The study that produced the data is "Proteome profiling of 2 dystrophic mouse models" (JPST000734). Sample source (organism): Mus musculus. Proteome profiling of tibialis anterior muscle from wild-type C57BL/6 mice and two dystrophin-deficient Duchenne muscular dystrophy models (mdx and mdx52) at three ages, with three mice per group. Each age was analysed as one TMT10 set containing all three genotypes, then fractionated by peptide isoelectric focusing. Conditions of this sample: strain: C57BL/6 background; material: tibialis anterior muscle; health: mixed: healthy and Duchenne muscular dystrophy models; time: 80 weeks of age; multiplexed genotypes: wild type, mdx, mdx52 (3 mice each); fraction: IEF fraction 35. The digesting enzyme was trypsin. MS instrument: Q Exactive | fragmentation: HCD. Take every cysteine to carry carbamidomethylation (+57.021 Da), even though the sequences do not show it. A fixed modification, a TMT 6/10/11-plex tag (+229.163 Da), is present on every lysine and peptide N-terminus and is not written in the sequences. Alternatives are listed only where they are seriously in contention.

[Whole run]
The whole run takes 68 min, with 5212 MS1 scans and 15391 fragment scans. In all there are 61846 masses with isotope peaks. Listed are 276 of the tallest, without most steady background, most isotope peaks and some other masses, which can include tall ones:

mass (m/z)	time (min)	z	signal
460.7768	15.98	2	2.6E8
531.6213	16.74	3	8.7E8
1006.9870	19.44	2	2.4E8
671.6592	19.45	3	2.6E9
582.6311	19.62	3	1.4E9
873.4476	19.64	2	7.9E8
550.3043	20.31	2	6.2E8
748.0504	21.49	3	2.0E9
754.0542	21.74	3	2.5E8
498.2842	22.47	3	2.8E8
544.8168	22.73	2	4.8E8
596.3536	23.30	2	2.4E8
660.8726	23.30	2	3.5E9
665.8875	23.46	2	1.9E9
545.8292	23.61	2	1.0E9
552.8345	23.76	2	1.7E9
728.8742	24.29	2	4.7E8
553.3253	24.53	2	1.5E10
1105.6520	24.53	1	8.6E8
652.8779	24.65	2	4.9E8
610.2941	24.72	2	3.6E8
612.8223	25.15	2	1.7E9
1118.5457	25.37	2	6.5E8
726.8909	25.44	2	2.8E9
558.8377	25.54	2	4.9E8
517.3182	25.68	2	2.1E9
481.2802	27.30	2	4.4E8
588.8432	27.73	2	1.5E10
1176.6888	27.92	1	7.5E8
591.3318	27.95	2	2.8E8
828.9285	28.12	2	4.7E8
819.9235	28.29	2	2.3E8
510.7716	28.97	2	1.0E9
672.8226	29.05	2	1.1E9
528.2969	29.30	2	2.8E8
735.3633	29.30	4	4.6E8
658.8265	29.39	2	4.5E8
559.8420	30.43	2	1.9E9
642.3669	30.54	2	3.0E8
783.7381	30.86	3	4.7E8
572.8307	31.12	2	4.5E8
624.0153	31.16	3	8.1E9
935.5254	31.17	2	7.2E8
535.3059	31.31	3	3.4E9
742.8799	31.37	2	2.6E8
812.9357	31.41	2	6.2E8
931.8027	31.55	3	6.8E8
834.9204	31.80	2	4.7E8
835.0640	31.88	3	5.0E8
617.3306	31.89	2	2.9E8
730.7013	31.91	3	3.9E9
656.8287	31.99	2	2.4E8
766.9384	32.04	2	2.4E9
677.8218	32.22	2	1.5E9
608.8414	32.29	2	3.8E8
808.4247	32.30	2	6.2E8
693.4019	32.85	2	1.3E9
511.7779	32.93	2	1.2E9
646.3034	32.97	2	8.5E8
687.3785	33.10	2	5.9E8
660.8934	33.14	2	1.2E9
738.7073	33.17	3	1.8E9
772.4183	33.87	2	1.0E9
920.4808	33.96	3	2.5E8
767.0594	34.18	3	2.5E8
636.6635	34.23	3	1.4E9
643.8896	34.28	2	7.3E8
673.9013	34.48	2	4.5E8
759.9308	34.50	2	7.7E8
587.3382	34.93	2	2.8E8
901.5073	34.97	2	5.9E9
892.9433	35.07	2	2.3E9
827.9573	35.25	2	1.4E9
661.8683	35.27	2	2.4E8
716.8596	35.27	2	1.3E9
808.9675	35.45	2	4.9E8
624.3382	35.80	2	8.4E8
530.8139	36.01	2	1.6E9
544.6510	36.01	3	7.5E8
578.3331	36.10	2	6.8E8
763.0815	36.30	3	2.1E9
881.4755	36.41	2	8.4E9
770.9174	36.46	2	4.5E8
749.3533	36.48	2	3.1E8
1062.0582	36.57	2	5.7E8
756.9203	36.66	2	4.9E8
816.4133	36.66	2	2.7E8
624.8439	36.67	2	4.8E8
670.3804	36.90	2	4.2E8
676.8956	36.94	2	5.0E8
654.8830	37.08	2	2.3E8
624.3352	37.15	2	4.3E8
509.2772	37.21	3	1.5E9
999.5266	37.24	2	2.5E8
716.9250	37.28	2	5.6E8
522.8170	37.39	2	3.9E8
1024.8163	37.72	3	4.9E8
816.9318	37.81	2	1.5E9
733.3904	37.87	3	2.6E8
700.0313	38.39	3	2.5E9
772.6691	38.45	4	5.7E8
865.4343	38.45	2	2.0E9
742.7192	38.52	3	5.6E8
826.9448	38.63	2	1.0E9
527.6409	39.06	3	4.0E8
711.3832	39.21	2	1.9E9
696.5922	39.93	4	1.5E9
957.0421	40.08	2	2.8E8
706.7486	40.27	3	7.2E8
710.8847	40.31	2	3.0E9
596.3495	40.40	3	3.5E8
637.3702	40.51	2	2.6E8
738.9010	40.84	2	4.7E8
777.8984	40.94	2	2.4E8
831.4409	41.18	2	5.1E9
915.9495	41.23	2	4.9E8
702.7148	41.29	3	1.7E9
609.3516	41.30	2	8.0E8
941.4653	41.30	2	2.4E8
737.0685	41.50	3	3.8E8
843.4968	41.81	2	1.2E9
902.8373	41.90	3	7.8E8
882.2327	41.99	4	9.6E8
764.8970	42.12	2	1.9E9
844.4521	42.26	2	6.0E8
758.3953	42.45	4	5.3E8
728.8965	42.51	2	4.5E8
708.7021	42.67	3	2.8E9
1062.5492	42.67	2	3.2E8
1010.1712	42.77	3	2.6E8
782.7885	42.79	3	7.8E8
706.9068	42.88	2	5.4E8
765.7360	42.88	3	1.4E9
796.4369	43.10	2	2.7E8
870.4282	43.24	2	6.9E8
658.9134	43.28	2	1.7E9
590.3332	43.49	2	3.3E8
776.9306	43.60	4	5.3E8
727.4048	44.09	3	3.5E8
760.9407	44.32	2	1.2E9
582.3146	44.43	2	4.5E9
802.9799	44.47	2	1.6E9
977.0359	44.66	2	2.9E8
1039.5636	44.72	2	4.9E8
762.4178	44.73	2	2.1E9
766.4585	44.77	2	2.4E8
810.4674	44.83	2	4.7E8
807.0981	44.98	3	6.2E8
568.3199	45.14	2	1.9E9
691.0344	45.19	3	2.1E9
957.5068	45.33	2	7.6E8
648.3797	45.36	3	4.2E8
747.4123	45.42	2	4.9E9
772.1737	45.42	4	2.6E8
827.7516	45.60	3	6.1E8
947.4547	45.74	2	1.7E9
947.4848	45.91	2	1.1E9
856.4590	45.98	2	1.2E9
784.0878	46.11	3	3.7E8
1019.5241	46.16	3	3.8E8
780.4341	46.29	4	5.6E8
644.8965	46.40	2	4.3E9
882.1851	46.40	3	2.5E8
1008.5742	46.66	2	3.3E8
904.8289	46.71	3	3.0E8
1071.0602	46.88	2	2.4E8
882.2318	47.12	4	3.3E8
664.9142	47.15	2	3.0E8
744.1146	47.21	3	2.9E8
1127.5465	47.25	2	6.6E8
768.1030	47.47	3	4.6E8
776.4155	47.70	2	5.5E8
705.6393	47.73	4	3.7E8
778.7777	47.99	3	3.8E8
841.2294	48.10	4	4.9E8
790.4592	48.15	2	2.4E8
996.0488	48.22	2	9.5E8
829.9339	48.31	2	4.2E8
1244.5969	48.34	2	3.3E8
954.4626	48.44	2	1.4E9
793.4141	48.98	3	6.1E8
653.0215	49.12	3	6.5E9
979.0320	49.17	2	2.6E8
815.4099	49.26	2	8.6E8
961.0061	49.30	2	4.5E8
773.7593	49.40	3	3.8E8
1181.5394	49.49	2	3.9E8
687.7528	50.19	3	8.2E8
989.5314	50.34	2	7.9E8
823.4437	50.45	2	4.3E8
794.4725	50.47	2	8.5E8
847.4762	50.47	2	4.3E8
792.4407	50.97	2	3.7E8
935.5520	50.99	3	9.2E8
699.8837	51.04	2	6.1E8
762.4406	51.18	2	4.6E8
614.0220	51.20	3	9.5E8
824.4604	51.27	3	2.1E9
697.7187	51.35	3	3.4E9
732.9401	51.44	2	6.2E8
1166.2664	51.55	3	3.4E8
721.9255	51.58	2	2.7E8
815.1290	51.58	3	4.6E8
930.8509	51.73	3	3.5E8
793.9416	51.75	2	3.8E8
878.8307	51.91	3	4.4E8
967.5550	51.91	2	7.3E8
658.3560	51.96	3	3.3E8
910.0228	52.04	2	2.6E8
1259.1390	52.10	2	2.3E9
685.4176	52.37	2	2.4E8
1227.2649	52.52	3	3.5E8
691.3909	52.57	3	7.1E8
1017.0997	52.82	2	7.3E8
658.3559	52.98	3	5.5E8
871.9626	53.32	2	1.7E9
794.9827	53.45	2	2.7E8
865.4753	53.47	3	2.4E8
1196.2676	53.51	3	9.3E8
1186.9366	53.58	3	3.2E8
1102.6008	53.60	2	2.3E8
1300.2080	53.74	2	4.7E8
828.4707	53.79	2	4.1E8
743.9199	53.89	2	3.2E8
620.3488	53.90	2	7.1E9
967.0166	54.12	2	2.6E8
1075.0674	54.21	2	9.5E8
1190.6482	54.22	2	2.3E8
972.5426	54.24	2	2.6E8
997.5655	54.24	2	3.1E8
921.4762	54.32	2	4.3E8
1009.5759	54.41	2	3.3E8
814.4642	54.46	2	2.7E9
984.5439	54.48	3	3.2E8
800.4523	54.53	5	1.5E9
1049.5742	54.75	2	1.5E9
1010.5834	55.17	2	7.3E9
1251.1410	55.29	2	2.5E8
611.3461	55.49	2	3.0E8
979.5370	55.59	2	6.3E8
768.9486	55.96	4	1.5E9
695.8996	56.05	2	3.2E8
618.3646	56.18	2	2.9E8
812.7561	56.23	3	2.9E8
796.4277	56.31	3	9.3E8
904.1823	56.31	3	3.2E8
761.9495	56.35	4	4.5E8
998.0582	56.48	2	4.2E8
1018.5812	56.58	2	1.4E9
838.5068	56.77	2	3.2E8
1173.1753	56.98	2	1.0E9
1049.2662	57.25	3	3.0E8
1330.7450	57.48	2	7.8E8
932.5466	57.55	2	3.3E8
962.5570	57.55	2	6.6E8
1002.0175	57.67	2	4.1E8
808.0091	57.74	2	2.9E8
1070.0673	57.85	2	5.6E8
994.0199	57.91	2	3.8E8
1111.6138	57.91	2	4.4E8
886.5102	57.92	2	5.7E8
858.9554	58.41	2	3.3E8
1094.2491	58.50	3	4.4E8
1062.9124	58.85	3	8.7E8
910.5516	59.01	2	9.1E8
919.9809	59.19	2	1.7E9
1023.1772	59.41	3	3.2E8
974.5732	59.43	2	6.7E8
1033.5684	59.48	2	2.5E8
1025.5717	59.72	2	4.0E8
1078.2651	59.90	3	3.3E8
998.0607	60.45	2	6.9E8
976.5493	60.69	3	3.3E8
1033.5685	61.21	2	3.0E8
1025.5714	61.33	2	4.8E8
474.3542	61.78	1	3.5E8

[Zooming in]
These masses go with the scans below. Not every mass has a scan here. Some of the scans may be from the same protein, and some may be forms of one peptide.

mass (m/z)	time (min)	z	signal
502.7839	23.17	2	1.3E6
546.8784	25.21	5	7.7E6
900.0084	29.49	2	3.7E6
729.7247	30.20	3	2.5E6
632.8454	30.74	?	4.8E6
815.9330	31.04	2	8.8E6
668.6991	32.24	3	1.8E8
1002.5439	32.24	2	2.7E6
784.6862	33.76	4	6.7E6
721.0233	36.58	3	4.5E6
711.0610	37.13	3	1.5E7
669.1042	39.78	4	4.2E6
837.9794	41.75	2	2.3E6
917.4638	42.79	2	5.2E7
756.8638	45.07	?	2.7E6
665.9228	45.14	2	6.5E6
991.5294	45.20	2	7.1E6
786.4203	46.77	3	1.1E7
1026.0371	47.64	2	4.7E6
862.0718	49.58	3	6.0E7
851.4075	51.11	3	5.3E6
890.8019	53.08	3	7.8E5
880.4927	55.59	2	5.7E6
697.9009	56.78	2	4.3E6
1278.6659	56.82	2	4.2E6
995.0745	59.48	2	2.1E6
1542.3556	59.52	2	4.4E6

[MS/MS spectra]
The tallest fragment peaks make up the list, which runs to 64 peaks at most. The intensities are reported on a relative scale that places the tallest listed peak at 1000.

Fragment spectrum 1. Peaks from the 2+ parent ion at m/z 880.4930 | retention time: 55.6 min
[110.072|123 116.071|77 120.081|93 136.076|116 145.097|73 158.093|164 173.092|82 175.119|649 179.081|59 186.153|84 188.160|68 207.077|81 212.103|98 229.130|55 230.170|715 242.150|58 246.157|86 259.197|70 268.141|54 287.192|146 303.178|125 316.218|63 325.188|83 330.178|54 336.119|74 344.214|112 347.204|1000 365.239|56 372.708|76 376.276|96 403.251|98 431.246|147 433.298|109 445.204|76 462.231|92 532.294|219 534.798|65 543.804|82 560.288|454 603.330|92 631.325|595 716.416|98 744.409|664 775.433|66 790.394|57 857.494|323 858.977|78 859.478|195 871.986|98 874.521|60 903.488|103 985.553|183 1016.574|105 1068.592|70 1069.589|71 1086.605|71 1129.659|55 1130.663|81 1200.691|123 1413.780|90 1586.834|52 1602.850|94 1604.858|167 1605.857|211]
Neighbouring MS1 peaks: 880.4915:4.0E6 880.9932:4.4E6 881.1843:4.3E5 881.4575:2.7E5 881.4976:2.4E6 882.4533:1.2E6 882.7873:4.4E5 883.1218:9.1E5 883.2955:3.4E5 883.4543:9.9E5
Proposed peptide: GGSEALLQTLVDTAR - near certain
Assignments: 175.12 = y1; 246.16 = y2; 347.20 = y3; 462.23 = y4; 775.43 = y7; 903.49 = y8; 1016.57 = y9; 1129.66 = y10; 1200.69 = y11; 287.19 = b1; 344.21 = b2; 431.25 = b3; 560.29 = b4; 631.33 = b5; 744.41 = b6; 857.49 = b7; 985.55 = b8; 1086.61 = b9; 1413.78 = b12; 158.09 = y1-17; 229.13 = y2-17; 330.18 = y3-17; 445.20 = y4-17; 1068.59 = b9-18; 259.20 = a1; 316.22 = a2; 403.25 = a3; 532.29 = a4; 603.33 = a5; 716.42 = a6; 871.99 = prec-17^2+; 145.10 = int(TA-28); 173.09 = int(TA); 242.15 = int(LQ); 230.17 = tag ion; 1069.59 = b9-18 13C

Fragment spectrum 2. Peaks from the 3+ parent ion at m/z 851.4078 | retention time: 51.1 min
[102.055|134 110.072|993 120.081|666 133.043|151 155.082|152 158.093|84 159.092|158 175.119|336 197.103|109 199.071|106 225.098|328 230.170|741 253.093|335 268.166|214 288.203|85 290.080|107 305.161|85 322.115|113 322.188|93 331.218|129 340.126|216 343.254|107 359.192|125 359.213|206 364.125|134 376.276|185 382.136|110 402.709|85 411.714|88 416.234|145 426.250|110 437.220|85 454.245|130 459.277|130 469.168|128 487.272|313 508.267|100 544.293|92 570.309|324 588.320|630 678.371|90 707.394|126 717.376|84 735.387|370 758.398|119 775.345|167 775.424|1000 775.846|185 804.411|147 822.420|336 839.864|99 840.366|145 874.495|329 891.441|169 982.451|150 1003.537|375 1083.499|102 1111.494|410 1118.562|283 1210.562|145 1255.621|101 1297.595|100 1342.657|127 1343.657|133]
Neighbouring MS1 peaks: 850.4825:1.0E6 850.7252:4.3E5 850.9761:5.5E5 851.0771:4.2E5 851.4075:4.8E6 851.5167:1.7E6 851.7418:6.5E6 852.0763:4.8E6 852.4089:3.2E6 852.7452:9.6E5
Proposed peptide: EGATFSCEVSHDEVPGLWFR - near certain
Assignments: 175.12 = y1; 322.19 = y2; 508.27 = y3; 678.37 = y5; 775.42 = y6; 874.50 = y7; 1003.54 = y8; 1118.56 = y9; 1255.62 = y10; 1342.66 = y11; 359.21 = b1; 416.23 = b2; 487.27 = b3; 588.32 = b4; 735.39 = b5; 822.42 = b6; 982.45 = b7; 1111.49 = b8; 1210.56 = b9; 1297.60 = b10; 775.35 = b12^2+; 839.86 = b13^2+; 158.09 = y1-17; 305.16 = y2-17; 758.40 = y6-17; 570.31 = b4-18; 717.38 = b5-18; 804.41 = b6-18; 331.22 = a1; 459.28 = a3; 707.39 = a5; 1083.50 = a8; 155.08 = int(PG); 197.10 = int(SH-28); 225.10 = int(SH); 253.09 = int(HD); 268.17 = int(PGL); 290.08 = int(CE); 322.12 = int(SHD-18); 340.13 = int(SHD); 364.13 = int(HDE-18); 382.14 = int(HDE); 454.25 = int(PGLW); 469.17 = int(SHDE); 102.06 = imm. E; 110.07 = imm. H; 120.08 = imm. F; 133.04 = imm. C(cam); 159.09 = imm. W; 230.17 = tag ion; 775.85 = b12^2+ 13C; 840.37 = b13^2+ 13C; 1343.66 = y11 13C

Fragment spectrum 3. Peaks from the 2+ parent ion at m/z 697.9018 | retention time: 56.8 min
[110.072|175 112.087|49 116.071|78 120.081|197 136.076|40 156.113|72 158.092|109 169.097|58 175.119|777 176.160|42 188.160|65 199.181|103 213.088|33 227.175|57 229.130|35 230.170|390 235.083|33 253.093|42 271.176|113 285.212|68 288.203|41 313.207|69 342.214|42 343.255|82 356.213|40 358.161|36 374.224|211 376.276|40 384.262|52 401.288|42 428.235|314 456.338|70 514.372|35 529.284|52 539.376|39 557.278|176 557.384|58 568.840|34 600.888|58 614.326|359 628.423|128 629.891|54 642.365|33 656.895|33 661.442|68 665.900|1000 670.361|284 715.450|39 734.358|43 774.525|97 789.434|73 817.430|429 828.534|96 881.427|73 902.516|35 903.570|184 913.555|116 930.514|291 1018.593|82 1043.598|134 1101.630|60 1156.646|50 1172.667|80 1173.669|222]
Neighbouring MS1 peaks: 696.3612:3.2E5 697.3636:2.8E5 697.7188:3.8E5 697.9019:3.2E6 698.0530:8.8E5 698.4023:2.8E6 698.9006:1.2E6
Proposed peptide: M(ox)DELFILIR - near certain
Assignments: 175.12 = y1; 288.20 = y2; 401.29 = y3; 514.37 = y4; 661.44 = y5; 774.53 = y6; 903.57 = y7; 1018.59 = y8; 734.36 = b4; 881.43 = b5; 158.09 = y1-17; 271.18 = y2-17; 384.26 = y3-17; 428.24 = b2-64; 557.28 = b3-64; 670.36 = b4-64; 817.43 = b5-64; 930.51 = b6-64; 1043.60 = b7-64; 665.90 = prec-64^2+; 358.16 = int(DEL); 112.09 = imm. R-17; 120.08 = imm. F; 230.17 = tag ion
Likely co-fragmented peptide: LITAIGDVVNHDPAVGDR [z=3] - 456.34 = b2; 557.38 = b3; 614.33 = y6; 628.42 = b4; 913.56 = b7

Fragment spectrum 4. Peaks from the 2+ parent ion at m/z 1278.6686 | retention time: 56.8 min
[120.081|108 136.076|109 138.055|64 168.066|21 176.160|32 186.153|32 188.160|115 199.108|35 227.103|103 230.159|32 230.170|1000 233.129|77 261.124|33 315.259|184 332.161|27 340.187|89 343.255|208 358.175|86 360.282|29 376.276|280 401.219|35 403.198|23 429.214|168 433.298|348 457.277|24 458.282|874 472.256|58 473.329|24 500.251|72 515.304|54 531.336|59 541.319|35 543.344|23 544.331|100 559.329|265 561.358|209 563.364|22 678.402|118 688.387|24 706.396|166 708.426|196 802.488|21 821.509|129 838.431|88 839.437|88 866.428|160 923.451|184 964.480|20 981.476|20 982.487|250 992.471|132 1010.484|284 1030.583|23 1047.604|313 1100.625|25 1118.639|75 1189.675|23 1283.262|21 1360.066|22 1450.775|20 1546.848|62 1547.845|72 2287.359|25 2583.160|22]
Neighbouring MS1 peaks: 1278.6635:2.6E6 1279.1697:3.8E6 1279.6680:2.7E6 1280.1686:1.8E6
Proposed peptide: LDTFCGSPPYAAPELFQGK - near certain
Assignments: 376.28 = y1; 433.30 = y2; 561.36 = y3; 708.43 = y4; 821.51 = y5; 1047.60 = y7; 1118.64 = y8; 1189.68 = y9; 1546.85 = y12; 343.26 = b1; 458.28 = b2; 559.33 = b3; 706.40 = b4; 866.43 = b5; 923.45 = b6; 1010.48 = b7; 543.34 = y3-18; 544.33 = y3-17; 1030.58 = y7-17; 1100.63 = y8-18; 541.32 = b3-18; 688.39 = b4-18; 992.47 = b7-18; 315.26 = a1; 531.34 = a3; 678.40 = a4; 838.43 = a5; 982.49 = a7; 199.11 = int(PE-28); 227.10 = int(PE); 233.13 = int(PY-28); 261.12 = int(PY); 332.16 = int(PYA); 340.19 = int(PEL); 358.18 = int(PPY); 403.20 = int(PYAA); 429.21 = int(PPYA); 500.25 = int(PPYAA); 120.08 = imm. F; 136.08 = imm. Y; 230.17 = tag ion; 839.44 = a5 13C; 1547.85 = y12 13C

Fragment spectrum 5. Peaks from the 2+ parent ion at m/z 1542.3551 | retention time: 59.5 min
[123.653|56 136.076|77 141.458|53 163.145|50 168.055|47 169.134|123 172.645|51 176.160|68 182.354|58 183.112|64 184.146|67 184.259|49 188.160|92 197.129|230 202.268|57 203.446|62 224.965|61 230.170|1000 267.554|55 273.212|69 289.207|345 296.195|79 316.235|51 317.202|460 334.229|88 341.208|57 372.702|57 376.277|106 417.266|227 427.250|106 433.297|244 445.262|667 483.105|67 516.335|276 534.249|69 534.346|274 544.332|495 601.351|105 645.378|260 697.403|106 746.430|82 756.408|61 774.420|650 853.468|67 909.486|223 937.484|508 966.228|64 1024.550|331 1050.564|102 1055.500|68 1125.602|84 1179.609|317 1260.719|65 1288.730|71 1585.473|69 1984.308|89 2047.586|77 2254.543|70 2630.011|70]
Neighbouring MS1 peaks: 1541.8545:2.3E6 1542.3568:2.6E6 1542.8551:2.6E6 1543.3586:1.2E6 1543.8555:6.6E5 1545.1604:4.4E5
Proposed peptide: SQVTEYLEPVVLGTVITPTEYTGK picked at isotope +1 - near certain
Assignments: 376.28 = y1; 433.30 = y2; 534.35 = y3; 697.40 = y4; 1024.55 = y7; 1125.60 = y8; 317.20 = b1; 445.26 = b2; 544.33 = b3; 645.38 = b4; 774.42 = b5; 937.48 = b6; 1050.56 = b7; 1179.61 = b8; 909.49 = y6-18; 427.25 = b2-18; 756.41 = b5-18; 289.21 = a1; 417.27 = a2; 516.34 = a3; 746.43 = a5; 169.13 = int(PV-28); 197.13 = int(PV); 296.20 = int(PVV); 136.08 = imm. Y; 230.17 = tag ion

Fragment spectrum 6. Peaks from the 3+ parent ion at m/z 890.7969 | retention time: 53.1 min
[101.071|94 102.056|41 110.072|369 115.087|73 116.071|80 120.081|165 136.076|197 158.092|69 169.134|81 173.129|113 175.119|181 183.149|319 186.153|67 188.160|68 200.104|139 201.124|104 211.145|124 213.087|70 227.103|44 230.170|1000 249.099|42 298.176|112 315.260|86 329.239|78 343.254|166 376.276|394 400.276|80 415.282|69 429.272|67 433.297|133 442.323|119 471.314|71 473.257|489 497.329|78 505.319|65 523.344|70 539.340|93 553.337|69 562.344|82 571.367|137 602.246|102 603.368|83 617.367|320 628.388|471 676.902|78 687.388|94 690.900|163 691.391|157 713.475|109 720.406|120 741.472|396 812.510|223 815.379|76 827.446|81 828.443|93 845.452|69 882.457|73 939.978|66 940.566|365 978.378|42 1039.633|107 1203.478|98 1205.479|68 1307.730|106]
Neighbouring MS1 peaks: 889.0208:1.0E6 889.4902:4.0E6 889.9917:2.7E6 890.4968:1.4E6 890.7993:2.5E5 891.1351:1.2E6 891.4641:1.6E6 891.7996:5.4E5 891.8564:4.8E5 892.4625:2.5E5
Proposed peptide: LVEGLAQVPQGHCEEHLDPLSI - very likely
Assignments: 429.27 = y4; 343.25 = b1; 442.32 = b2; 571.37 = b3; 628.39 = b4; 741.47 = b5; 812.51 = b6; 940.57 = b7; 1039.63 = b8; 201.12 = y2-18; 315.26 = a1; 713.48 = a5; 298.18 = int(PLS); 101.07 = imm. Q; 102.06 = imm. E; 110.07 = imm. H; 230.17 = tag ion

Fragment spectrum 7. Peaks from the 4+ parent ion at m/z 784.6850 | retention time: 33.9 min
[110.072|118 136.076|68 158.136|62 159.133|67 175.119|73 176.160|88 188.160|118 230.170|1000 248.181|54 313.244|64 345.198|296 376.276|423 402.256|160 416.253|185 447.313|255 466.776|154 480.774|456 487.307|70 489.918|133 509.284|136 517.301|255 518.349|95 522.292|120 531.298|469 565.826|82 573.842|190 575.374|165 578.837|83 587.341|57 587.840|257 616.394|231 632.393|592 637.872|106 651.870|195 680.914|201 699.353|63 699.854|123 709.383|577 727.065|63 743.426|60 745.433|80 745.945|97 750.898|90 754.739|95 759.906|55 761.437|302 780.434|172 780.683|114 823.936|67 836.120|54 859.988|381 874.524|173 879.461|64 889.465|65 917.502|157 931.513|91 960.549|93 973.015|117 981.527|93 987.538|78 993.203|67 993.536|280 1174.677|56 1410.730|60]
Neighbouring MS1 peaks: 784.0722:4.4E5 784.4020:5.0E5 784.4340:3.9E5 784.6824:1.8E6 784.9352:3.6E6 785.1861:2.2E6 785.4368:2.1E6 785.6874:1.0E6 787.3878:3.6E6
Proposed peptide: DKEETIQDTQEEKLEGGAAK - near certain
Assignments: 376.28 = y1; 447.31 = y2; 518.35 = y3; 575.37 = y4; 632.39 = y5; 761.44 = y6; 874.52 = y7; 616.39 = y8^2+; 680.91 = y9^2+; 745.43 = y10^2+; 859.99 = y12^2+; 917.50 = y13^2+; 981.53 = y14^2+; 345.20 = b1; 416.25 = b3^2+; 960.55 = b4; 480.77 = b4^2+; 531.30 = b5^2+; 1174.68 = b6; 587.84 = b6^2+; 651.87 = b7^2+; 709.38 = b8^2+; 759.91 = b9^2+; 823.94 = b10^2+; 754.74 = b13^3+; 743.43 = y6-18; 973.02 = y14-17^2+; 522.29 = b5-18^2+; 578.84 = b6-18^2+; 750.90 = b9-18^2+; 780.43 = prec-17^4+; 487.31 = int(KE); 230.17 = tag ion; 780.68 = prec-17^4+ 13C

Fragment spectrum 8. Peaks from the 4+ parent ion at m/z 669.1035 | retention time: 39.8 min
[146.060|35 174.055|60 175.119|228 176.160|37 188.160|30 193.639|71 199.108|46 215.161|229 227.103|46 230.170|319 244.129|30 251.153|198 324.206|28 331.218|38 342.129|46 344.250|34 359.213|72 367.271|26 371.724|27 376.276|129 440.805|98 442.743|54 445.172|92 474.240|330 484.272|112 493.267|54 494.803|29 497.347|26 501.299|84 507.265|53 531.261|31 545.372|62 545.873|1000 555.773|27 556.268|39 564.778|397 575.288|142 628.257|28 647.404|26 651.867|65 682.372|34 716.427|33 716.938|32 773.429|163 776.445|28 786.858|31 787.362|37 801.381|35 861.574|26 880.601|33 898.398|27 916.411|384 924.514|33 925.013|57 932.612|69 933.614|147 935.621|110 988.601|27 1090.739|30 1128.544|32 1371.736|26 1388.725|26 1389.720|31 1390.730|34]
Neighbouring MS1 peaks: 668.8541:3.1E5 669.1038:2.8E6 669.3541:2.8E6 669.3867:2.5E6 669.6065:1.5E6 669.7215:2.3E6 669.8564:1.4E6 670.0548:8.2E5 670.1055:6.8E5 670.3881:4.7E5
Proposed peptide: RDPTANEDPEW(diox)ILVEKDR - very likely
Assignments: 175.12 = y1; 647.40 = y3; 324.21 = y3^2+; 776.45 = y4; 988.60 = y6; 494.80 = y6^2+; 773.43 = y10^2+; 193.64 = b1^2+; 501.30 = b2; 251.15 = b2^2+; 442.74 = b6^2+; 507.27 = b7^2+; 1128.54 = b8; 564.78 = b8^2+; 786.86 = b11^2+; 651.87 = y8-17^2+; 484.27 = b2-17; 682.37 = b4-17; 555.77 = b8-18^2+; 556.27 = b8-17^2+; 342.13 = int(EDP); 445.17 = int(PEW(diox)); 628.26 = int(PTANED); 230.17 = tag ion; 787.36 = b11^2+ 13C

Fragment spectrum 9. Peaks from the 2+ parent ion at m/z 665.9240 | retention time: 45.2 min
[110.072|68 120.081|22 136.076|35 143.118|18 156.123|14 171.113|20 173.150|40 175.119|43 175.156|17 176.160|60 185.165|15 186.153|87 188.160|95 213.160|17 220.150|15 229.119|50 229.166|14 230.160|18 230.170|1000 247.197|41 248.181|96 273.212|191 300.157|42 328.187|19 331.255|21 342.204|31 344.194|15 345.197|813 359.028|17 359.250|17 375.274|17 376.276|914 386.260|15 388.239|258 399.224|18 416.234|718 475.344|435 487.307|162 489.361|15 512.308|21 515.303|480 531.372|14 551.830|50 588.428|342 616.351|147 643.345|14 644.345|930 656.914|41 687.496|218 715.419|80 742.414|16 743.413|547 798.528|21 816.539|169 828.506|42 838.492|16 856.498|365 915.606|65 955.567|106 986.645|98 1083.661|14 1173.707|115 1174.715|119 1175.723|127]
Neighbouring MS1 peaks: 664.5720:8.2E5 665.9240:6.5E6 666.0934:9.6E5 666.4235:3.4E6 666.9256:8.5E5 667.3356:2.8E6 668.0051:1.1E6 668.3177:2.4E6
Proposed peptide: DAVEVLVK - near certain
Assignments: 376.28 = y1; 475.34 = y2; 588.43 = y3; 687.50 = y4; 816.54 = y5; 915.61 = y6; 986.65 = y7; 345.20 = b1; 416.23 = b2; 515.30 = b3; 644.35 = b4; 743.41 = b5; 856.50 = b6; 955.57 = b7; 359.25 = y1-17; 798.53 = y5-18; 838.49 = b6-18; 388.24 = a2; 487.31 = a3; 616.35 = a4; 715.42 = a5; 828.51 = a6; 656.91 = prec-18^2+; 143.12 = int(AV-28); 171.11 = int(AV); 185.17 = int(VL-28); 213.16 = int(VL); 229.12 = int(VE); 300.16 = int(AVE); 328.19 = int(VEV); 342.20 = int(EVL); 399.22 = int(AVEV); 230.17 = tag ion

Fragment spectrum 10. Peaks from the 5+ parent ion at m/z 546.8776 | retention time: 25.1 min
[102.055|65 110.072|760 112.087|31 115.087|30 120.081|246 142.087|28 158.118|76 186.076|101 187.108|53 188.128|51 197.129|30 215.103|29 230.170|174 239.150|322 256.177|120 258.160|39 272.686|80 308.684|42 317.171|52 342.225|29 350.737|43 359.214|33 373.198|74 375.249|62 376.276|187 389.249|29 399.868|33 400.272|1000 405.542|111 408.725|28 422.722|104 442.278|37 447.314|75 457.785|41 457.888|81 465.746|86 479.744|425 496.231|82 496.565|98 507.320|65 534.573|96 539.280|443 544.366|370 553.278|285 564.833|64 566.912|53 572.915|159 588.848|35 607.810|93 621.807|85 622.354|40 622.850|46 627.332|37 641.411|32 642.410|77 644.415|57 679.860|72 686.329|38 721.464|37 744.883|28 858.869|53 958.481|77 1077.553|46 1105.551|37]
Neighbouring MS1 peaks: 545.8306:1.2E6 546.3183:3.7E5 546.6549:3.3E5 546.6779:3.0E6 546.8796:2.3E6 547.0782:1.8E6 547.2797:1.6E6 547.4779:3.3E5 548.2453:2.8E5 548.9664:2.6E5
Proposed peptide: EREAENFHEDDDVDVRPAK picked at isotope +1 - near certain
Assignments: 376.28 = y1; 447.31 = y2; 544.37 = y3; 272.69 = y3^2+; 350.74 = y4^2+; 400.27 = y5^2+; 457.79 = y6^2+; 507.32 = y7^2+; 564.83 = y8^2+; 679.86 = y10^2+; 359.21 = b1; 258.16 = b2^2+; 422.72 = b5^2+; 958.48 = b6; 479.74 = b6^2+; 1105.55 = b7; 553.28 = b7^2+; 621.81 = b8^2+; 686.33 = b9^2+; 457.89 = b9^3+; 496.23 = b10^3+; 534.57 = b11^3+; 858.87 = b12^2+; 572.92 = b12^3+; 342.23 = y4-17^2+; 627.33 = b3-17; 1077.55 = a7; 187.11 = int(DV-28); 215.10 = int(DV); 256.18 = int(VR); 102.06 = imm. E; 110.07 = imm. H; 112.09 = imm. R-17; 120.08 = imm. F; 230.17 = tag ion; 496.57 = b10^3+ 13C

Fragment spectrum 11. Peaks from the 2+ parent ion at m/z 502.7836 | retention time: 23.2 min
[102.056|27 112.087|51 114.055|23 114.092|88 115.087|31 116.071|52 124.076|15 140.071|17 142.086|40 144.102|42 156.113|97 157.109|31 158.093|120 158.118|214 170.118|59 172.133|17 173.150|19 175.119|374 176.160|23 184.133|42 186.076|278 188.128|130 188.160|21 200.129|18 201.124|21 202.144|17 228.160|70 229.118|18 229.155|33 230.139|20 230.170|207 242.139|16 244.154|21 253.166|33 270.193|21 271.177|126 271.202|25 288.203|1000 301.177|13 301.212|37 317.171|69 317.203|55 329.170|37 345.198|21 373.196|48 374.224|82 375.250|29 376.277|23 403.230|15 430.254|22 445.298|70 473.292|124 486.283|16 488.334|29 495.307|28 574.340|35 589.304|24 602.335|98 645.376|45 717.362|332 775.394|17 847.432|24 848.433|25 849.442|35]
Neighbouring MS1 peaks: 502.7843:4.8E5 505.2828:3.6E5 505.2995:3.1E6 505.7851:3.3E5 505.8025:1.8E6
Proposed peptide: SGVEDLR - near certain
Assignments: 175.12 = y1; 288.20 = y2; 403.23 = y3; 317.20 = b1; 374.22 = b2; 473.29 = b3; 602.34 = b4; 717.36 = b5; 157.11 = y1-18; 158.09 = y1-17; 270.19 = y2-18; 271.18 = y2-17; 445.30 = a3; 574.34 = a4; 201.12 = int(VE-28); 229.12 = int(VE); 102.06 = imm. E; 112.09 = imm. R-17; 230.17 = tag ion

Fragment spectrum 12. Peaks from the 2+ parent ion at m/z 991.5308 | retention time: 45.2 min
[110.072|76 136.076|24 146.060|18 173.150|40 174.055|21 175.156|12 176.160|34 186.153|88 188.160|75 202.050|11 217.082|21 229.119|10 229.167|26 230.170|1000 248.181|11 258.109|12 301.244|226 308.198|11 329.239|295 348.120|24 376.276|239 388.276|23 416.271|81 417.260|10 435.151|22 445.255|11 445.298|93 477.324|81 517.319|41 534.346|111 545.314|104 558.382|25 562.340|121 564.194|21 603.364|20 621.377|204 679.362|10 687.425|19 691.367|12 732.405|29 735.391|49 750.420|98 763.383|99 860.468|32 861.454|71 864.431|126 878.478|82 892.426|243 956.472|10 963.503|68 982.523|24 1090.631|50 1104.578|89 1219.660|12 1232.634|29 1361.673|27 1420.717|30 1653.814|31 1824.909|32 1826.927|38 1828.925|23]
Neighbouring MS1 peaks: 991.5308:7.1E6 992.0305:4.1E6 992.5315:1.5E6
Proposed peptide: VSEW(diox)EVIQESGTK - very likely
Assignments: 376.28 = y1; 477.32 = y2; 534.35 = y3; 621.38 = y4; 750.42 = y5; 878.48 = y6; 1090.63 = y8; 1653.81 = y12; 329.24 = b1; 416.27 = b2; 545.31 = b3; 763.38 = b4; 892.43 = b5; 1104.58 = b7; 1232.63 = b8; 1361.67 = b9; 603.36 = y4-18; 732.41 = y5-18; 860.47 = y6-18; 861.45 = y6-17; 1420.72 = y10-17; 301.24 = a1; 388.28 = a2; 517.32 = a3; 735.39 = a4; 864.43 = a5; 982.52 = prec-18^2+; 217.08 = int(SE); 229.12 = int(EV); 258.11 = int(QE); 348.12 = int(EW(diox)); 435.15 = int(SEW(diox)); 564.19 = int(SEW(diox)E); 230.17 = tag ion

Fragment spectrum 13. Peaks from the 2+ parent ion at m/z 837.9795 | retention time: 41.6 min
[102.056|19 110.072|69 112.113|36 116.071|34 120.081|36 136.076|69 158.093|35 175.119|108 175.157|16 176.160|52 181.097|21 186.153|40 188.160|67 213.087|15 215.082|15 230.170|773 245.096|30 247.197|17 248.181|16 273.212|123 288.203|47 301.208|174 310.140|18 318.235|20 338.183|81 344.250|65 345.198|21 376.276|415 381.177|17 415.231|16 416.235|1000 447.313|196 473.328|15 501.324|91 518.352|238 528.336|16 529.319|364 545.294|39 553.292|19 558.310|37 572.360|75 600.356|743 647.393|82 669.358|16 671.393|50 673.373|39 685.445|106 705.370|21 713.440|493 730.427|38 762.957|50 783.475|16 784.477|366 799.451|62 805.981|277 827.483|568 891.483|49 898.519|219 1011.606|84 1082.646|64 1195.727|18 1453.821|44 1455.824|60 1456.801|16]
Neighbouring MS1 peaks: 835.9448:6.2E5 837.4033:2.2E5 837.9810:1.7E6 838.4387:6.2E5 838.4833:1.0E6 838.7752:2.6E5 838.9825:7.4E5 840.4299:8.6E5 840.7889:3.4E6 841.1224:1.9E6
Proposed peptide: ADIALAPM(ox)EAAK - very likely; or ADIALAP(ox)MEAAK - long shot
Assignments (first sequence): 376.28 = y1; 447.31 = y2; 518.35 = y3; 647.39 = y4; 891.48 = y6; 301.21 = b1; 416.24 = b2; 529.32 = b3; 600.36 = b4; 713.44 = b5; 784.48 = b6; 730.43 = y5-64; 827.48 = y6-64; 898.52 = y7-64; 1011.61 = y8-64; 1082.65 = y9-64; 1195.73 = y10-64; 273.21 = a1; 501.32 = a3; 572.36 = a4; 685.45 = a5; 805.98 = prec-64^2+; 245.10 = int(PM(ox)); 102.06 = imm. E; 230.17 = tag ion

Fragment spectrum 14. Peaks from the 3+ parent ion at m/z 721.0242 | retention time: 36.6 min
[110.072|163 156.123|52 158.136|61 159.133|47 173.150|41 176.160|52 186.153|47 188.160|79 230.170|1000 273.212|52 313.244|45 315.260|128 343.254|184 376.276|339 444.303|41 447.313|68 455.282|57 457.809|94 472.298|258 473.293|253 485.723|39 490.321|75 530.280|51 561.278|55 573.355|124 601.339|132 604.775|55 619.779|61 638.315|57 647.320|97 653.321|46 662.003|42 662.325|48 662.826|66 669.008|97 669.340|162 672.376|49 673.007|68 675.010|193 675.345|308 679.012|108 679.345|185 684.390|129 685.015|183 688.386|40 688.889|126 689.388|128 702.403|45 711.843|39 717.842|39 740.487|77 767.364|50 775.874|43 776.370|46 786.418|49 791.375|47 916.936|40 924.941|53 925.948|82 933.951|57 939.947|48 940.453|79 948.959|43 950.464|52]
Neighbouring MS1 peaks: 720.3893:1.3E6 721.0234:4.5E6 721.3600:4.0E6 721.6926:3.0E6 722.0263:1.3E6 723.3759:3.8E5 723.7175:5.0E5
Proposed peptide: no peptide assigned

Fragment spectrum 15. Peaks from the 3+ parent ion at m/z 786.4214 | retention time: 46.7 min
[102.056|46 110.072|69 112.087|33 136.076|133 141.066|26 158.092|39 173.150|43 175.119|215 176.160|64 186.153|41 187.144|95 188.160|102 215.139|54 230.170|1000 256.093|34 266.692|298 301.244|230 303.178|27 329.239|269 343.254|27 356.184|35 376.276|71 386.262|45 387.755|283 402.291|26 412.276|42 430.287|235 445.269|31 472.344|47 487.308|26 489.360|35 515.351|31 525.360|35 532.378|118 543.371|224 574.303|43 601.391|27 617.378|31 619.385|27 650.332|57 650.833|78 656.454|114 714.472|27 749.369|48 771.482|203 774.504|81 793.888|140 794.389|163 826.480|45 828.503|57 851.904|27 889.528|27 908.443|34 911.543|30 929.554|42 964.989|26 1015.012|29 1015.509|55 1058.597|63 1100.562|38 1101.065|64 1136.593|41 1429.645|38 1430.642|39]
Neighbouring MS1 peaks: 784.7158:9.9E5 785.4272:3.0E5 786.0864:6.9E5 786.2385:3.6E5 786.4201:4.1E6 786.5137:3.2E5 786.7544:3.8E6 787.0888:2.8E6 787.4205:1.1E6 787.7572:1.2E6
Proposed peptide: VTLLDGTEYSCDLEKR - near certain
Assignments: 175.12 = y1; 532.38 = y2; 266.69 = y2^2+; 774.50 = y4; 387.76 = y4^2+; 889.53 = y5; 445.27 = y5^2+; 1136.59 = y7; 650.33 = y8^2+; 793.89 = y11^2+; 1015.01 = y15^2+; 329.24 = b1; 430.29 = b2; 543.37 = b3; 656.45 = b4; 771.48 = b5; 828.50 = b6; 929.55 = b7; 1058.60 = b8; 158.09 = y1-17; 515.35 = y2-17; 412.28 = b2-18; 525.36 = b3-18; 911.54 = b7-18; 301.24 = a1; 402.29 = a2; 187.14 = int(TL-28); 215.14 = int(TL); 487.31 = int(EK); 102.06 = imm. E; 112.09 = imm. R-17; 136.08 = imm. Y; 230.17 = tag ion; 650.83 = y8^2+ 13C; 794.39 = y11^2+ 13C; 1015.51 = y15^2+ 13C

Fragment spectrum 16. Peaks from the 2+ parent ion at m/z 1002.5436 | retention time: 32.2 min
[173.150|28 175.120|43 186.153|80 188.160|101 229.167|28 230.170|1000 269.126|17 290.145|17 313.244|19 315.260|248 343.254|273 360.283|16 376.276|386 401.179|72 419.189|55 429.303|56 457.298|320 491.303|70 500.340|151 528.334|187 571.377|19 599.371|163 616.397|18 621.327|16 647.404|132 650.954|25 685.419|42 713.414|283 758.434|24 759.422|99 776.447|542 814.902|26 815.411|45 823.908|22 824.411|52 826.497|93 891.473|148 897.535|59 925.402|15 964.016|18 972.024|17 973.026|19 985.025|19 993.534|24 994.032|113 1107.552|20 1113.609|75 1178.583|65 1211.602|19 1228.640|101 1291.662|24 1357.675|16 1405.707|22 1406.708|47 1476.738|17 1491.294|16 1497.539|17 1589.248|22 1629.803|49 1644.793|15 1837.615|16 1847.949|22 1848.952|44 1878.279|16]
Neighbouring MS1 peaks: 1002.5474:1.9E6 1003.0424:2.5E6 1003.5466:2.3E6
Proposed peptide: INAANIATDDERDK - near certain
Assignments: 376.28 = y1; 491.30 = y2; 647.40 = y3; 776.45 = y4; 891.47 = y5; 1107.55 = y7; 1178.58 = y8; 1291.66 = y9; 1405.71 = y10; 1476.74 = y11; 343.25 = b1; 457.30 = b2; 528.33 = b3; 599.37 = b4; 713.41 = b5; 826.50 = b6; 897.54 = b7; 1113.61 = b9; 1228.64 = b10; 1357.68 = b11; 814.90 = b13^2+; 758.43 = y4-18; 759.42 = y4-17; 1644.79 = y13-17; 1211.60 = b10-17; 315.26 = a1; 429.30 = a2; 500.34 = a3; 571.38 = a4; 685.42 = a5; 993.53 = prec-18^2+; 994.03 = prec-17^2+; 401.18 = int(DER); 230.17 = tag ion

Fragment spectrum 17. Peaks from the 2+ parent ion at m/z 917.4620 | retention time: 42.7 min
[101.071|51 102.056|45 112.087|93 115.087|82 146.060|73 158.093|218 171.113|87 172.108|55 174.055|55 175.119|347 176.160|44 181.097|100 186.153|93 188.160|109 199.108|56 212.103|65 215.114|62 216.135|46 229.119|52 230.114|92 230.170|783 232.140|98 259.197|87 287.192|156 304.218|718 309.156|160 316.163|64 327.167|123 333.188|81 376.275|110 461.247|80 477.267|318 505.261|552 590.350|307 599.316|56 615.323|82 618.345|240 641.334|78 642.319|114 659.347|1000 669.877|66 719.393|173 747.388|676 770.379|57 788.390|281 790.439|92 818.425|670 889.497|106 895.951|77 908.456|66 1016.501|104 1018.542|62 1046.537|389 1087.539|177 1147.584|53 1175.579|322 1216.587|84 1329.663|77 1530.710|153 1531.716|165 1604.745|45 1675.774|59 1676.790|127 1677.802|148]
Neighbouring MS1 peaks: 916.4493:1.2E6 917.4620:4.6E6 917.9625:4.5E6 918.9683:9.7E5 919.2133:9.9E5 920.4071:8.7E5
Proposed peptide: GW(diox)LEAVEEPTQTGR - very likely
Assignments: 175.12 = y1; 232.14 = y2; 333.19 = y3; 461.25 = y4; 659.35 = y6; 788.39 = y7; 1016.50 = y9; 1087.54 = y10; 1216.59 = y11; 1329.66 = y12; 287.19 = b1; 505.26 = b2; 618.35 = b3; 747.39 = b4; 818.43 = b5; 1046.54 = b7; 1175.58 = b8; 158.09 = y1-17; 215.11 = y2-17; 316.16 = y3-17; 641.33 = y6-18; 642.32 = y6-17; 770.38 = y7-18; 1530.71 = y13-17; 259.20 = a1; 477.27 = a2; 590.35 = a3; 719.39 = a4; 1018.54 = a7; 1147.58 = a8; 908.46 = prec-18^2+; 171.11 = int(AV); 181.10 = int(PT-18); 199.11 = int(PT); 212.10 = int(TQ-18); 229.12 = int(VE); 230.11 = int(TQ); 309.16 = int(PTQ-18); 327.17 = int(PTQ); 101.07 = imm. Q; 102.06 = imm. E; 112.09 = imm. R-17; 230.17 = tag ion; 1531.72 = y13-17 13C

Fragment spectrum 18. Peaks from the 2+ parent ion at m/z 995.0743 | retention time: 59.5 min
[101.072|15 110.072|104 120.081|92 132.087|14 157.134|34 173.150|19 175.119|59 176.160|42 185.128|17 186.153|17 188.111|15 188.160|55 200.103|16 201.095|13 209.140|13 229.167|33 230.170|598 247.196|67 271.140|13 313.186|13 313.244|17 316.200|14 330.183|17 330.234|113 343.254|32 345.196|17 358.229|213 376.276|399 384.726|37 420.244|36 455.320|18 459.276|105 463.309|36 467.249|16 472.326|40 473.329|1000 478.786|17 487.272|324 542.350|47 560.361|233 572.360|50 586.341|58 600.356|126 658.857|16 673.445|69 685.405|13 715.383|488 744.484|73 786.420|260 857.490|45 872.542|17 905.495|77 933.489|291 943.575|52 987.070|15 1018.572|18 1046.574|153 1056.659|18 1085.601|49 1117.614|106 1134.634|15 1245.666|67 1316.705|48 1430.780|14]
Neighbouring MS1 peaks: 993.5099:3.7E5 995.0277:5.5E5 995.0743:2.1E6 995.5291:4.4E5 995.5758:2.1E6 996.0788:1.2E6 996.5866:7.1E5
Proposed peptide: QELDAFLAQALSPK - near certain
Assignments: 376.28 = y1; 473.33 = y2; 560.36 = y3; 673.45 = y4; 744.48 = y5; 872.54 = y6; 943.58 = y7; 1056.66 = y8; 358.23 = b1; 487.27 = b2; 600.36 = b3; 715.38 = b4; 786.42 = b5; 933.49 = b6; 1046.57 = b7; 1117.61 = b8; 1245.67 = b9; 1316.71 = b10; 455.32 = y2-18; 542.35 = y3-18; 330.23 = a1; 459.28 = a2; 572.36 = a3; 905.50 = a6; 1018.57 = a7; 157.13 = int(LA-28); 185.13 = int(LA); 200.10 = int(AQ); 271.14 = int(AQA); 313.19 = int(LAQ); 101.07 = imm. Q; 120.08 = imm. F; 230.17 = tag ion

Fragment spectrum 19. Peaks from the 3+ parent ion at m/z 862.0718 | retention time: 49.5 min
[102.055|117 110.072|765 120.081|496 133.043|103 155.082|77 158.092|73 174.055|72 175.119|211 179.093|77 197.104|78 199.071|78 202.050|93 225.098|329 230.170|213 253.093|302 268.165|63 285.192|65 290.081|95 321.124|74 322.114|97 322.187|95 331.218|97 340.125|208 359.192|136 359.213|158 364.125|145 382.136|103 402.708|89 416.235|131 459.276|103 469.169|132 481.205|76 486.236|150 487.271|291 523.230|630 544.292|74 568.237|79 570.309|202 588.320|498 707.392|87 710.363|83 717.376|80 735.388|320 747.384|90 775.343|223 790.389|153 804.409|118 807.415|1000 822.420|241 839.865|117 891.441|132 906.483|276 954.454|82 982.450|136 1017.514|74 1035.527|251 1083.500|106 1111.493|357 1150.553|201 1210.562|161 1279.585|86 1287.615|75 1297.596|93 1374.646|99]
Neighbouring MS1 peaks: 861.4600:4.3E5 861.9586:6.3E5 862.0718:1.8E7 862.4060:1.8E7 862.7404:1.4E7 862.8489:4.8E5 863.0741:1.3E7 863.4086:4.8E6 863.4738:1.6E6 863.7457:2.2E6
Against scan 2, the neutral mass is about 31.99 Da heavier. Shared peaks include that scan's b7, b8, b9, b10, b12^2+, b13^2+, y1 and y2. Shifted by that mass: that scan's y5 to 710.36, y6 to 807.42, y7 to 906.48, y8 to 1035.53, y9 to 1150.55.
Proposed peptide: EGATFSCEVSHDEVPGLW(diox)FR - very likely
Assignments: 175.12 = y1; 322.19 = y2; 710.36 = y5; 807.42 = y6; 906.48 = y7; 1035.53 = y8; 1150.55 = y9; 1287.62 = y10; 1374.65 = y11; 359.21 = b1; 416.24 = b2; 487.27 = b3; 588.32 = b4; 735.39 = b5; 822.42 = b6; 982.45 = b7; 1111.49 = b8; 1210.56 = b9; 1297.60 = b10; 775.34 = b12^2+; 839.87 = b13^2+; 158.09 = y1-17; 523.23 = y3-17; 790.39 = y6-17; 1017.51 = y8-18; 570.31 = b4-18; 717.38 = b5-18; 804.41 = b6-18; 1279.59 = b10-18; 331.22 = a1; 459.28 = a3; 707.39 = a5; 954.45 = a7; 1083.50 = a8; 155.08 = int(PG); 197.10 = int(SH-28); 225.10 = int(SH); 253.09 = int(HD); 268.17 = int(PGL); 290.08 = int(CE); 322.11 = int(SHD-18); 340.13 = int(SHD); 364.13 = int(HDE-18); 382.14 = int(HDE); 469.17 = int(SHDE); 481.21 = int(HDEV); 486.24 = int(PGLW(diox)); 102.06 = imm. E; 110.07 = imm. H; 120.08 = imm. F; 133.04 = imm. C(cam); 230.17 = tag ion

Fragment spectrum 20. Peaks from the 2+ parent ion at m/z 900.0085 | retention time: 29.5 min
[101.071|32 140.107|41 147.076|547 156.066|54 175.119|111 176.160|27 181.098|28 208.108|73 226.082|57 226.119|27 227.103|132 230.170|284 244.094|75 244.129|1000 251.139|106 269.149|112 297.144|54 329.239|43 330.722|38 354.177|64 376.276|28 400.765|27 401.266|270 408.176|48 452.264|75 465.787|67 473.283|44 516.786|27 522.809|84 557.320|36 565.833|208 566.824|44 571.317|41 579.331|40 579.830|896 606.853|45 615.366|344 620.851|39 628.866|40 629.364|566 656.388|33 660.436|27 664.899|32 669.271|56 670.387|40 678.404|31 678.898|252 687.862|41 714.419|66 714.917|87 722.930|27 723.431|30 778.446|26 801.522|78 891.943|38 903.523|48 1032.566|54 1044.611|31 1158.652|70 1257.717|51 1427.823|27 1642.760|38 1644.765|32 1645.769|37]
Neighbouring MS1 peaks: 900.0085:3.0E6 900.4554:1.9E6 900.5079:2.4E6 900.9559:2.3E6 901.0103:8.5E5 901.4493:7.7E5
Proposed peptide: VKDENNVVAQPQ - near certain
Assignments: 147.08 = y1; 244.13 = y2; 329.24 = b1; 801.52 = b3; 1044.61 = b5; 1158.65 = b6; 579.83 = b6^2+; 1257.72 = b7; 629.36 = b7^2+; 678.90 = b8^2+; 1427.82 = b9; 714.42 = b9^2+; 778.45 = b10^2+; 226.12 = y2-18; 227.10 = y2-17; 354.18 = y3-18; 571.32 = b6-17^2+; 620.85 = b7-17^2+; 670.39 = b8-17^2+; 226.08 = int(EN-18); 244.09 = int(EN); 101.07 = imm. Q; 230.17 = tag ion; 714.92 = b9^2+ 13C

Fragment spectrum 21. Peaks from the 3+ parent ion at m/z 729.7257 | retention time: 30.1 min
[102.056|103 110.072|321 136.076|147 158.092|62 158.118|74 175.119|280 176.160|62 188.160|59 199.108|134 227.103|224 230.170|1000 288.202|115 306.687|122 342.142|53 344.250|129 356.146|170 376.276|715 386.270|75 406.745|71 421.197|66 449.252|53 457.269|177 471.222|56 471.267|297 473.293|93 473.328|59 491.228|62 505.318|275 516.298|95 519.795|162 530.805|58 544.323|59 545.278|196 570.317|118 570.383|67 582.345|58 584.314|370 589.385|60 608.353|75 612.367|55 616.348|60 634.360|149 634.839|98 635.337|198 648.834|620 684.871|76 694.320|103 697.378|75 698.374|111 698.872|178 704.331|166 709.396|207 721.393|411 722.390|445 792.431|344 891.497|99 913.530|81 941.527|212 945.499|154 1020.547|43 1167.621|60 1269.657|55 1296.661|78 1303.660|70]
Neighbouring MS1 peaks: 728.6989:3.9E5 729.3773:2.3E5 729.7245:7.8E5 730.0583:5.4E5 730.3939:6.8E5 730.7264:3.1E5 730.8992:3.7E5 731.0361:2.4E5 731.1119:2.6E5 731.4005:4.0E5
Proposed peptide: RPEVTEPEEVASEEK - near certain
Assignments: 376.28 = y1; 505.32 = y2; 634.36 = y3; 721.39 = y4; 792.43 = y5; 891.50 = y6; 1020.55 = y7; 386.27 = b1; 612.37 = b3; 306.69 = b3^2+; 406.75 = b5^2+; 941.53 = b6; 471.27 = b6^2+; 519.80 = b7^2+; 1167.62 = b8; 584.31 = b8^2+; 1296.66 = b9; 648.83 = b9^2+; 698.37 = b10^2+; 616.35 = y3-18; 913.53 = a6; 199.11 = int(PE-28); 227.10 = int(PE); 356.15 = int(EPE); 102.06 = imm. E; 230.17 = tag ion; 698.87 = b10^2+ 13C

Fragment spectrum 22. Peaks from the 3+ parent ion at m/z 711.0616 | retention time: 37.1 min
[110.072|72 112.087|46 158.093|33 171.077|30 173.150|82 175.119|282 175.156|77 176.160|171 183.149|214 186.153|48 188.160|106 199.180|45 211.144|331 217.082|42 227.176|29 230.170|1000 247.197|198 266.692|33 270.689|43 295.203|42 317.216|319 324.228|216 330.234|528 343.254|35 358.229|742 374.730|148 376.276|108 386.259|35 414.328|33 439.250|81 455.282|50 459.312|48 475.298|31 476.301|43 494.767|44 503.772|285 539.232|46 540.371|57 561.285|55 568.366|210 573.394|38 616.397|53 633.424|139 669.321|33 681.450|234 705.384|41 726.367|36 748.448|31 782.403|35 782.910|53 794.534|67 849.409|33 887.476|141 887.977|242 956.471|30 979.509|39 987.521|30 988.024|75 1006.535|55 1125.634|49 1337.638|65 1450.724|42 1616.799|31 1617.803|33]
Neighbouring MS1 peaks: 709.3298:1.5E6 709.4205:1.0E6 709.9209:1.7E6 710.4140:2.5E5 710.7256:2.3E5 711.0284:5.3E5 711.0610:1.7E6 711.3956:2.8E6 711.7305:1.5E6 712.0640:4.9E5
Proposed peptide: QPLLLSEDEEDTKR - near certain
Assignments: 175.12 = y1; 266.69 = y2^2+; 633.42 = y3; 317.22 = y3^2+; 748.45 = y4; 374.73 = y4^2+; 439.25 = y5^2+; 1006.54 = y6; 503.77 = y6^2+; 561.29 = y7^2+; 1337.64 = y9; 669.32 = y9^2+; 1450.72 = y10; 782.40 = y11^2+; 887.48 = y13^2+; 358.23 = b1; 455.28 = b2; 568.37 = b3; 681.45 = b4; 794.53 = b5; 1125.63 = b8; 158.09 = y1-17; 616.40 = y3-17; 494.77 = y6-18^2+; 330.23 = a1; 540.37 = a3; 705.38 = prec-17^3+; 183.15 = int(PL-28); 199.18 = int(LL-28); 211.14 = int(PL); 217.08 = int(SE); 227.18 = int(LL); 324.23 = int(PLL); 459.31 = int(TK); 112.09 = imm. R-17; 230.17 = tag ion; 782.91 = y11^2+ 13C; 887.98 = y13^2+ 13C

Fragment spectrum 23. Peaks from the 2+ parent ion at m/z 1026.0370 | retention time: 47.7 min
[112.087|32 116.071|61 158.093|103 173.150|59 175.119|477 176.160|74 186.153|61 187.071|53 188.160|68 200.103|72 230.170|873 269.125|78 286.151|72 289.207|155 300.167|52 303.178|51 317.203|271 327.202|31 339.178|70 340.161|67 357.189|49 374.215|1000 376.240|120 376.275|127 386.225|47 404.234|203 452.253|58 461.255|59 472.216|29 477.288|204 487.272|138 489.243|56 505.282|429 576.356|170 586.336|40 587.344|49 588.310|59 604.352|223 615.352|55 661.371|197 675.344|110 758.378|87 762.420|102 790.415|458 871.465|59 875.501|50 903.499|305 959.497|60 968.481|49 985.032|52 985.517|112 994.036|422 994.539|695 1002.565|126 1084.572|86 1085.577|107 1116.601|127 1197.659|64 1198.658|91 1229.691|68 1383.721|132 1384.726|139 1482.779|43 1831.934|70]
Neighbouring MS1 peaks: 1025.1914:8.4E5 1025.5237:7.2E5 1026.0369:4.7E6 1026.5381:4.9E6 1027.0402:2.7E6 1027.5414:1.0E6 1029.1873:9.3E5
Proposed peptide: SSTVGEIVNLM(ox)SVDAQR - near certain
Assignments: 175.12 = y1; 303.18 = y2; 374.22 = y3; 489.24 = y4; 588.31 = y5; 675.34 = y6; 317.20 = b1; 404.23 = b2; 505.28 = b3; 604.35 = b4; 661.37 = b5; 790.42 = b6; 903.50 = b7; 1002.57 = b8; 1116.60 = b9; 1229.69 = b10; 158.09 = y1-17; 286.15 = y2-17; 357.19 = y3-17; 472.22 = y4-17; 758.38 = y7-64; 871.47 = y8-64; 1084.57 = y10-64; 1197.66 = y11-64; 1383.72 = y13-64; 386.23 = b2-18; 487.27 = b3-18; 586.34 = b4-18; 289.21 = a1; 376.24 = a2; 477.29 = a3; 576.36 = a4; 762.42 = a6; 875.50 = a7; 994.04 = prec-64^2+; 187.07 = int(GE); 200.10 = int(AQ); 327.20 = int(IVN); 112.09 = imm. R-17; 230.17 = tag ion; 994.54 = prec-64^2+ 13C; 1085.58 = y10-64 13C; 1198.66 = y11-64 13C; 1384.73 = y13-64 13C

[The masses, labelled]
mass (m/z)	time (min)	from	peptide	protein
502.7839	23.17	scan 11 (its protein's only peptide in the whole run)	SGVEDLR	Ehbp1 (rests on one peptide)
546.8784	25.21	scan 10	EREAENFHEDDDVDVRPAK picked at isotope +1	Nexn
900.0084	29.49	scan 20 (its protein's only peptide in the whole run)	VKDENNVVAQPQ	Azgp1 (rests on one peptide)
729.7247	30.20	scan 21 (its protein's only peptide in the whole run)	RPEVTEPEEVASEEK	Slc16a3 (rests on one peptide)
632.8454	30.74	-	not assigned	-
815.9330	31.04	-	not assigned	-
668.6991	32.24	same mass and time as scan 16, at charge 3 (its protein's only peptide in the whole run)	INAANIATDDERDK	Atp1b2 (rests on one peptide)
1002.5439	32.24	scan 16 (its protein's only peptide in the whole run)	INAANIATDDERDK	Atp1b2 (rests on one peptide)
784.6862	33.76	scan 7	DKEETIQDTQEEKLEGGAAK	Epb41l2
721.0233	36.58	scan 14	not assigned	-
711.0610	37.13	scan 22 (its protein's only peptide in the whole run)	QPLLLSEDEEDTKR	Eif3c (rests on one peptide)
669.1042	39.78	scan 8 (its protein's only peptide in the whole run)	RDPTANEDPEW(diox)ILVEKDR	Rcn2 (rests on one peptide)
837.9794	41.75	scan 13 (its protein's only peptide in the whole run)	ADIALAPM(ox)EAAK (site uncertain)	Slc25a3 (rests on one peptide)
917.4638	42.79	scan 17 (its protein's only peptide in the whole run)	GW(diox)LEAVEEPTQTGR	Cand2 (rests on one peptide)
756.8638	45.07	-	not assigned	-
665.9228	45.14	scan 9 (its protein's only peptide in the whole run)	DAVEVLVK	Uaca (rests on one peptide)
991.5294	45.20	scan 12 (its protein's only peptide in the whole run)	VSEW(diox)EVIQESGTK	Usp13 (rests on one peptide)
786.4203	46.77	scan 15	VTLLDGTEYSCDLEKR	Epb41l2
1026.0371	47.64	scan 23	SSTVGEIVNLM(ox)SVDAQR	Abcc1
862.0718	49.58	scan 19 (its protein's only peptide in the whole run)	EGATFSCEVSHDEVPGLW(diox)FR	Obscn (rests on one peptide)
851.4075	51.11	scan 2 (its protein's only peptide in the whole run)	EGATFSCEVSHDEVPGLWFR	Obscn (rests on one peptide)
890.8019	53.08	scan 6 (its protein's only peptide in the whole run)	LVEGLAQVPQGHCEEHLDPLSI	Trim72 (rests on one peptide)
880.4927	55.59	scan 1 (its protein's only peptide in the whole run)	GGSEALLQTLVDTAR	Agbl1 (rests on one peptide)
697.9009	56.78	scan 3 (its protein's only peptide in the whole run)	M(ox)DELFILIR	Mif4gd (rests on one peptide)
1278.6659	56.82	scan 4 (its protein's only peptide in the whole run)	LDTFCGSPPYAAPELFQGK	Mark1 (or a close relative) (rests on one peptide)
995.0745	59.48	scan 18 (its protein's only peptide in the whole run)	QELDAFLAQALSPK	FAM120A (rests on one peptide)
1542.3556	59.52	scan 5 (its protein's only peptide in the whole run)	SQVTEYLEPVVLGTVITPTEYTGK picked at isotope +1	Guf1 (rests on one peptide)

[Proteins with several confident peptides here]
- Scans 7 and 15: 2 peptides of Band 4.1-like protein 2 (Epb41l2, O70318). These scans cover residues 165-184 and 215-230 of its 988 residues.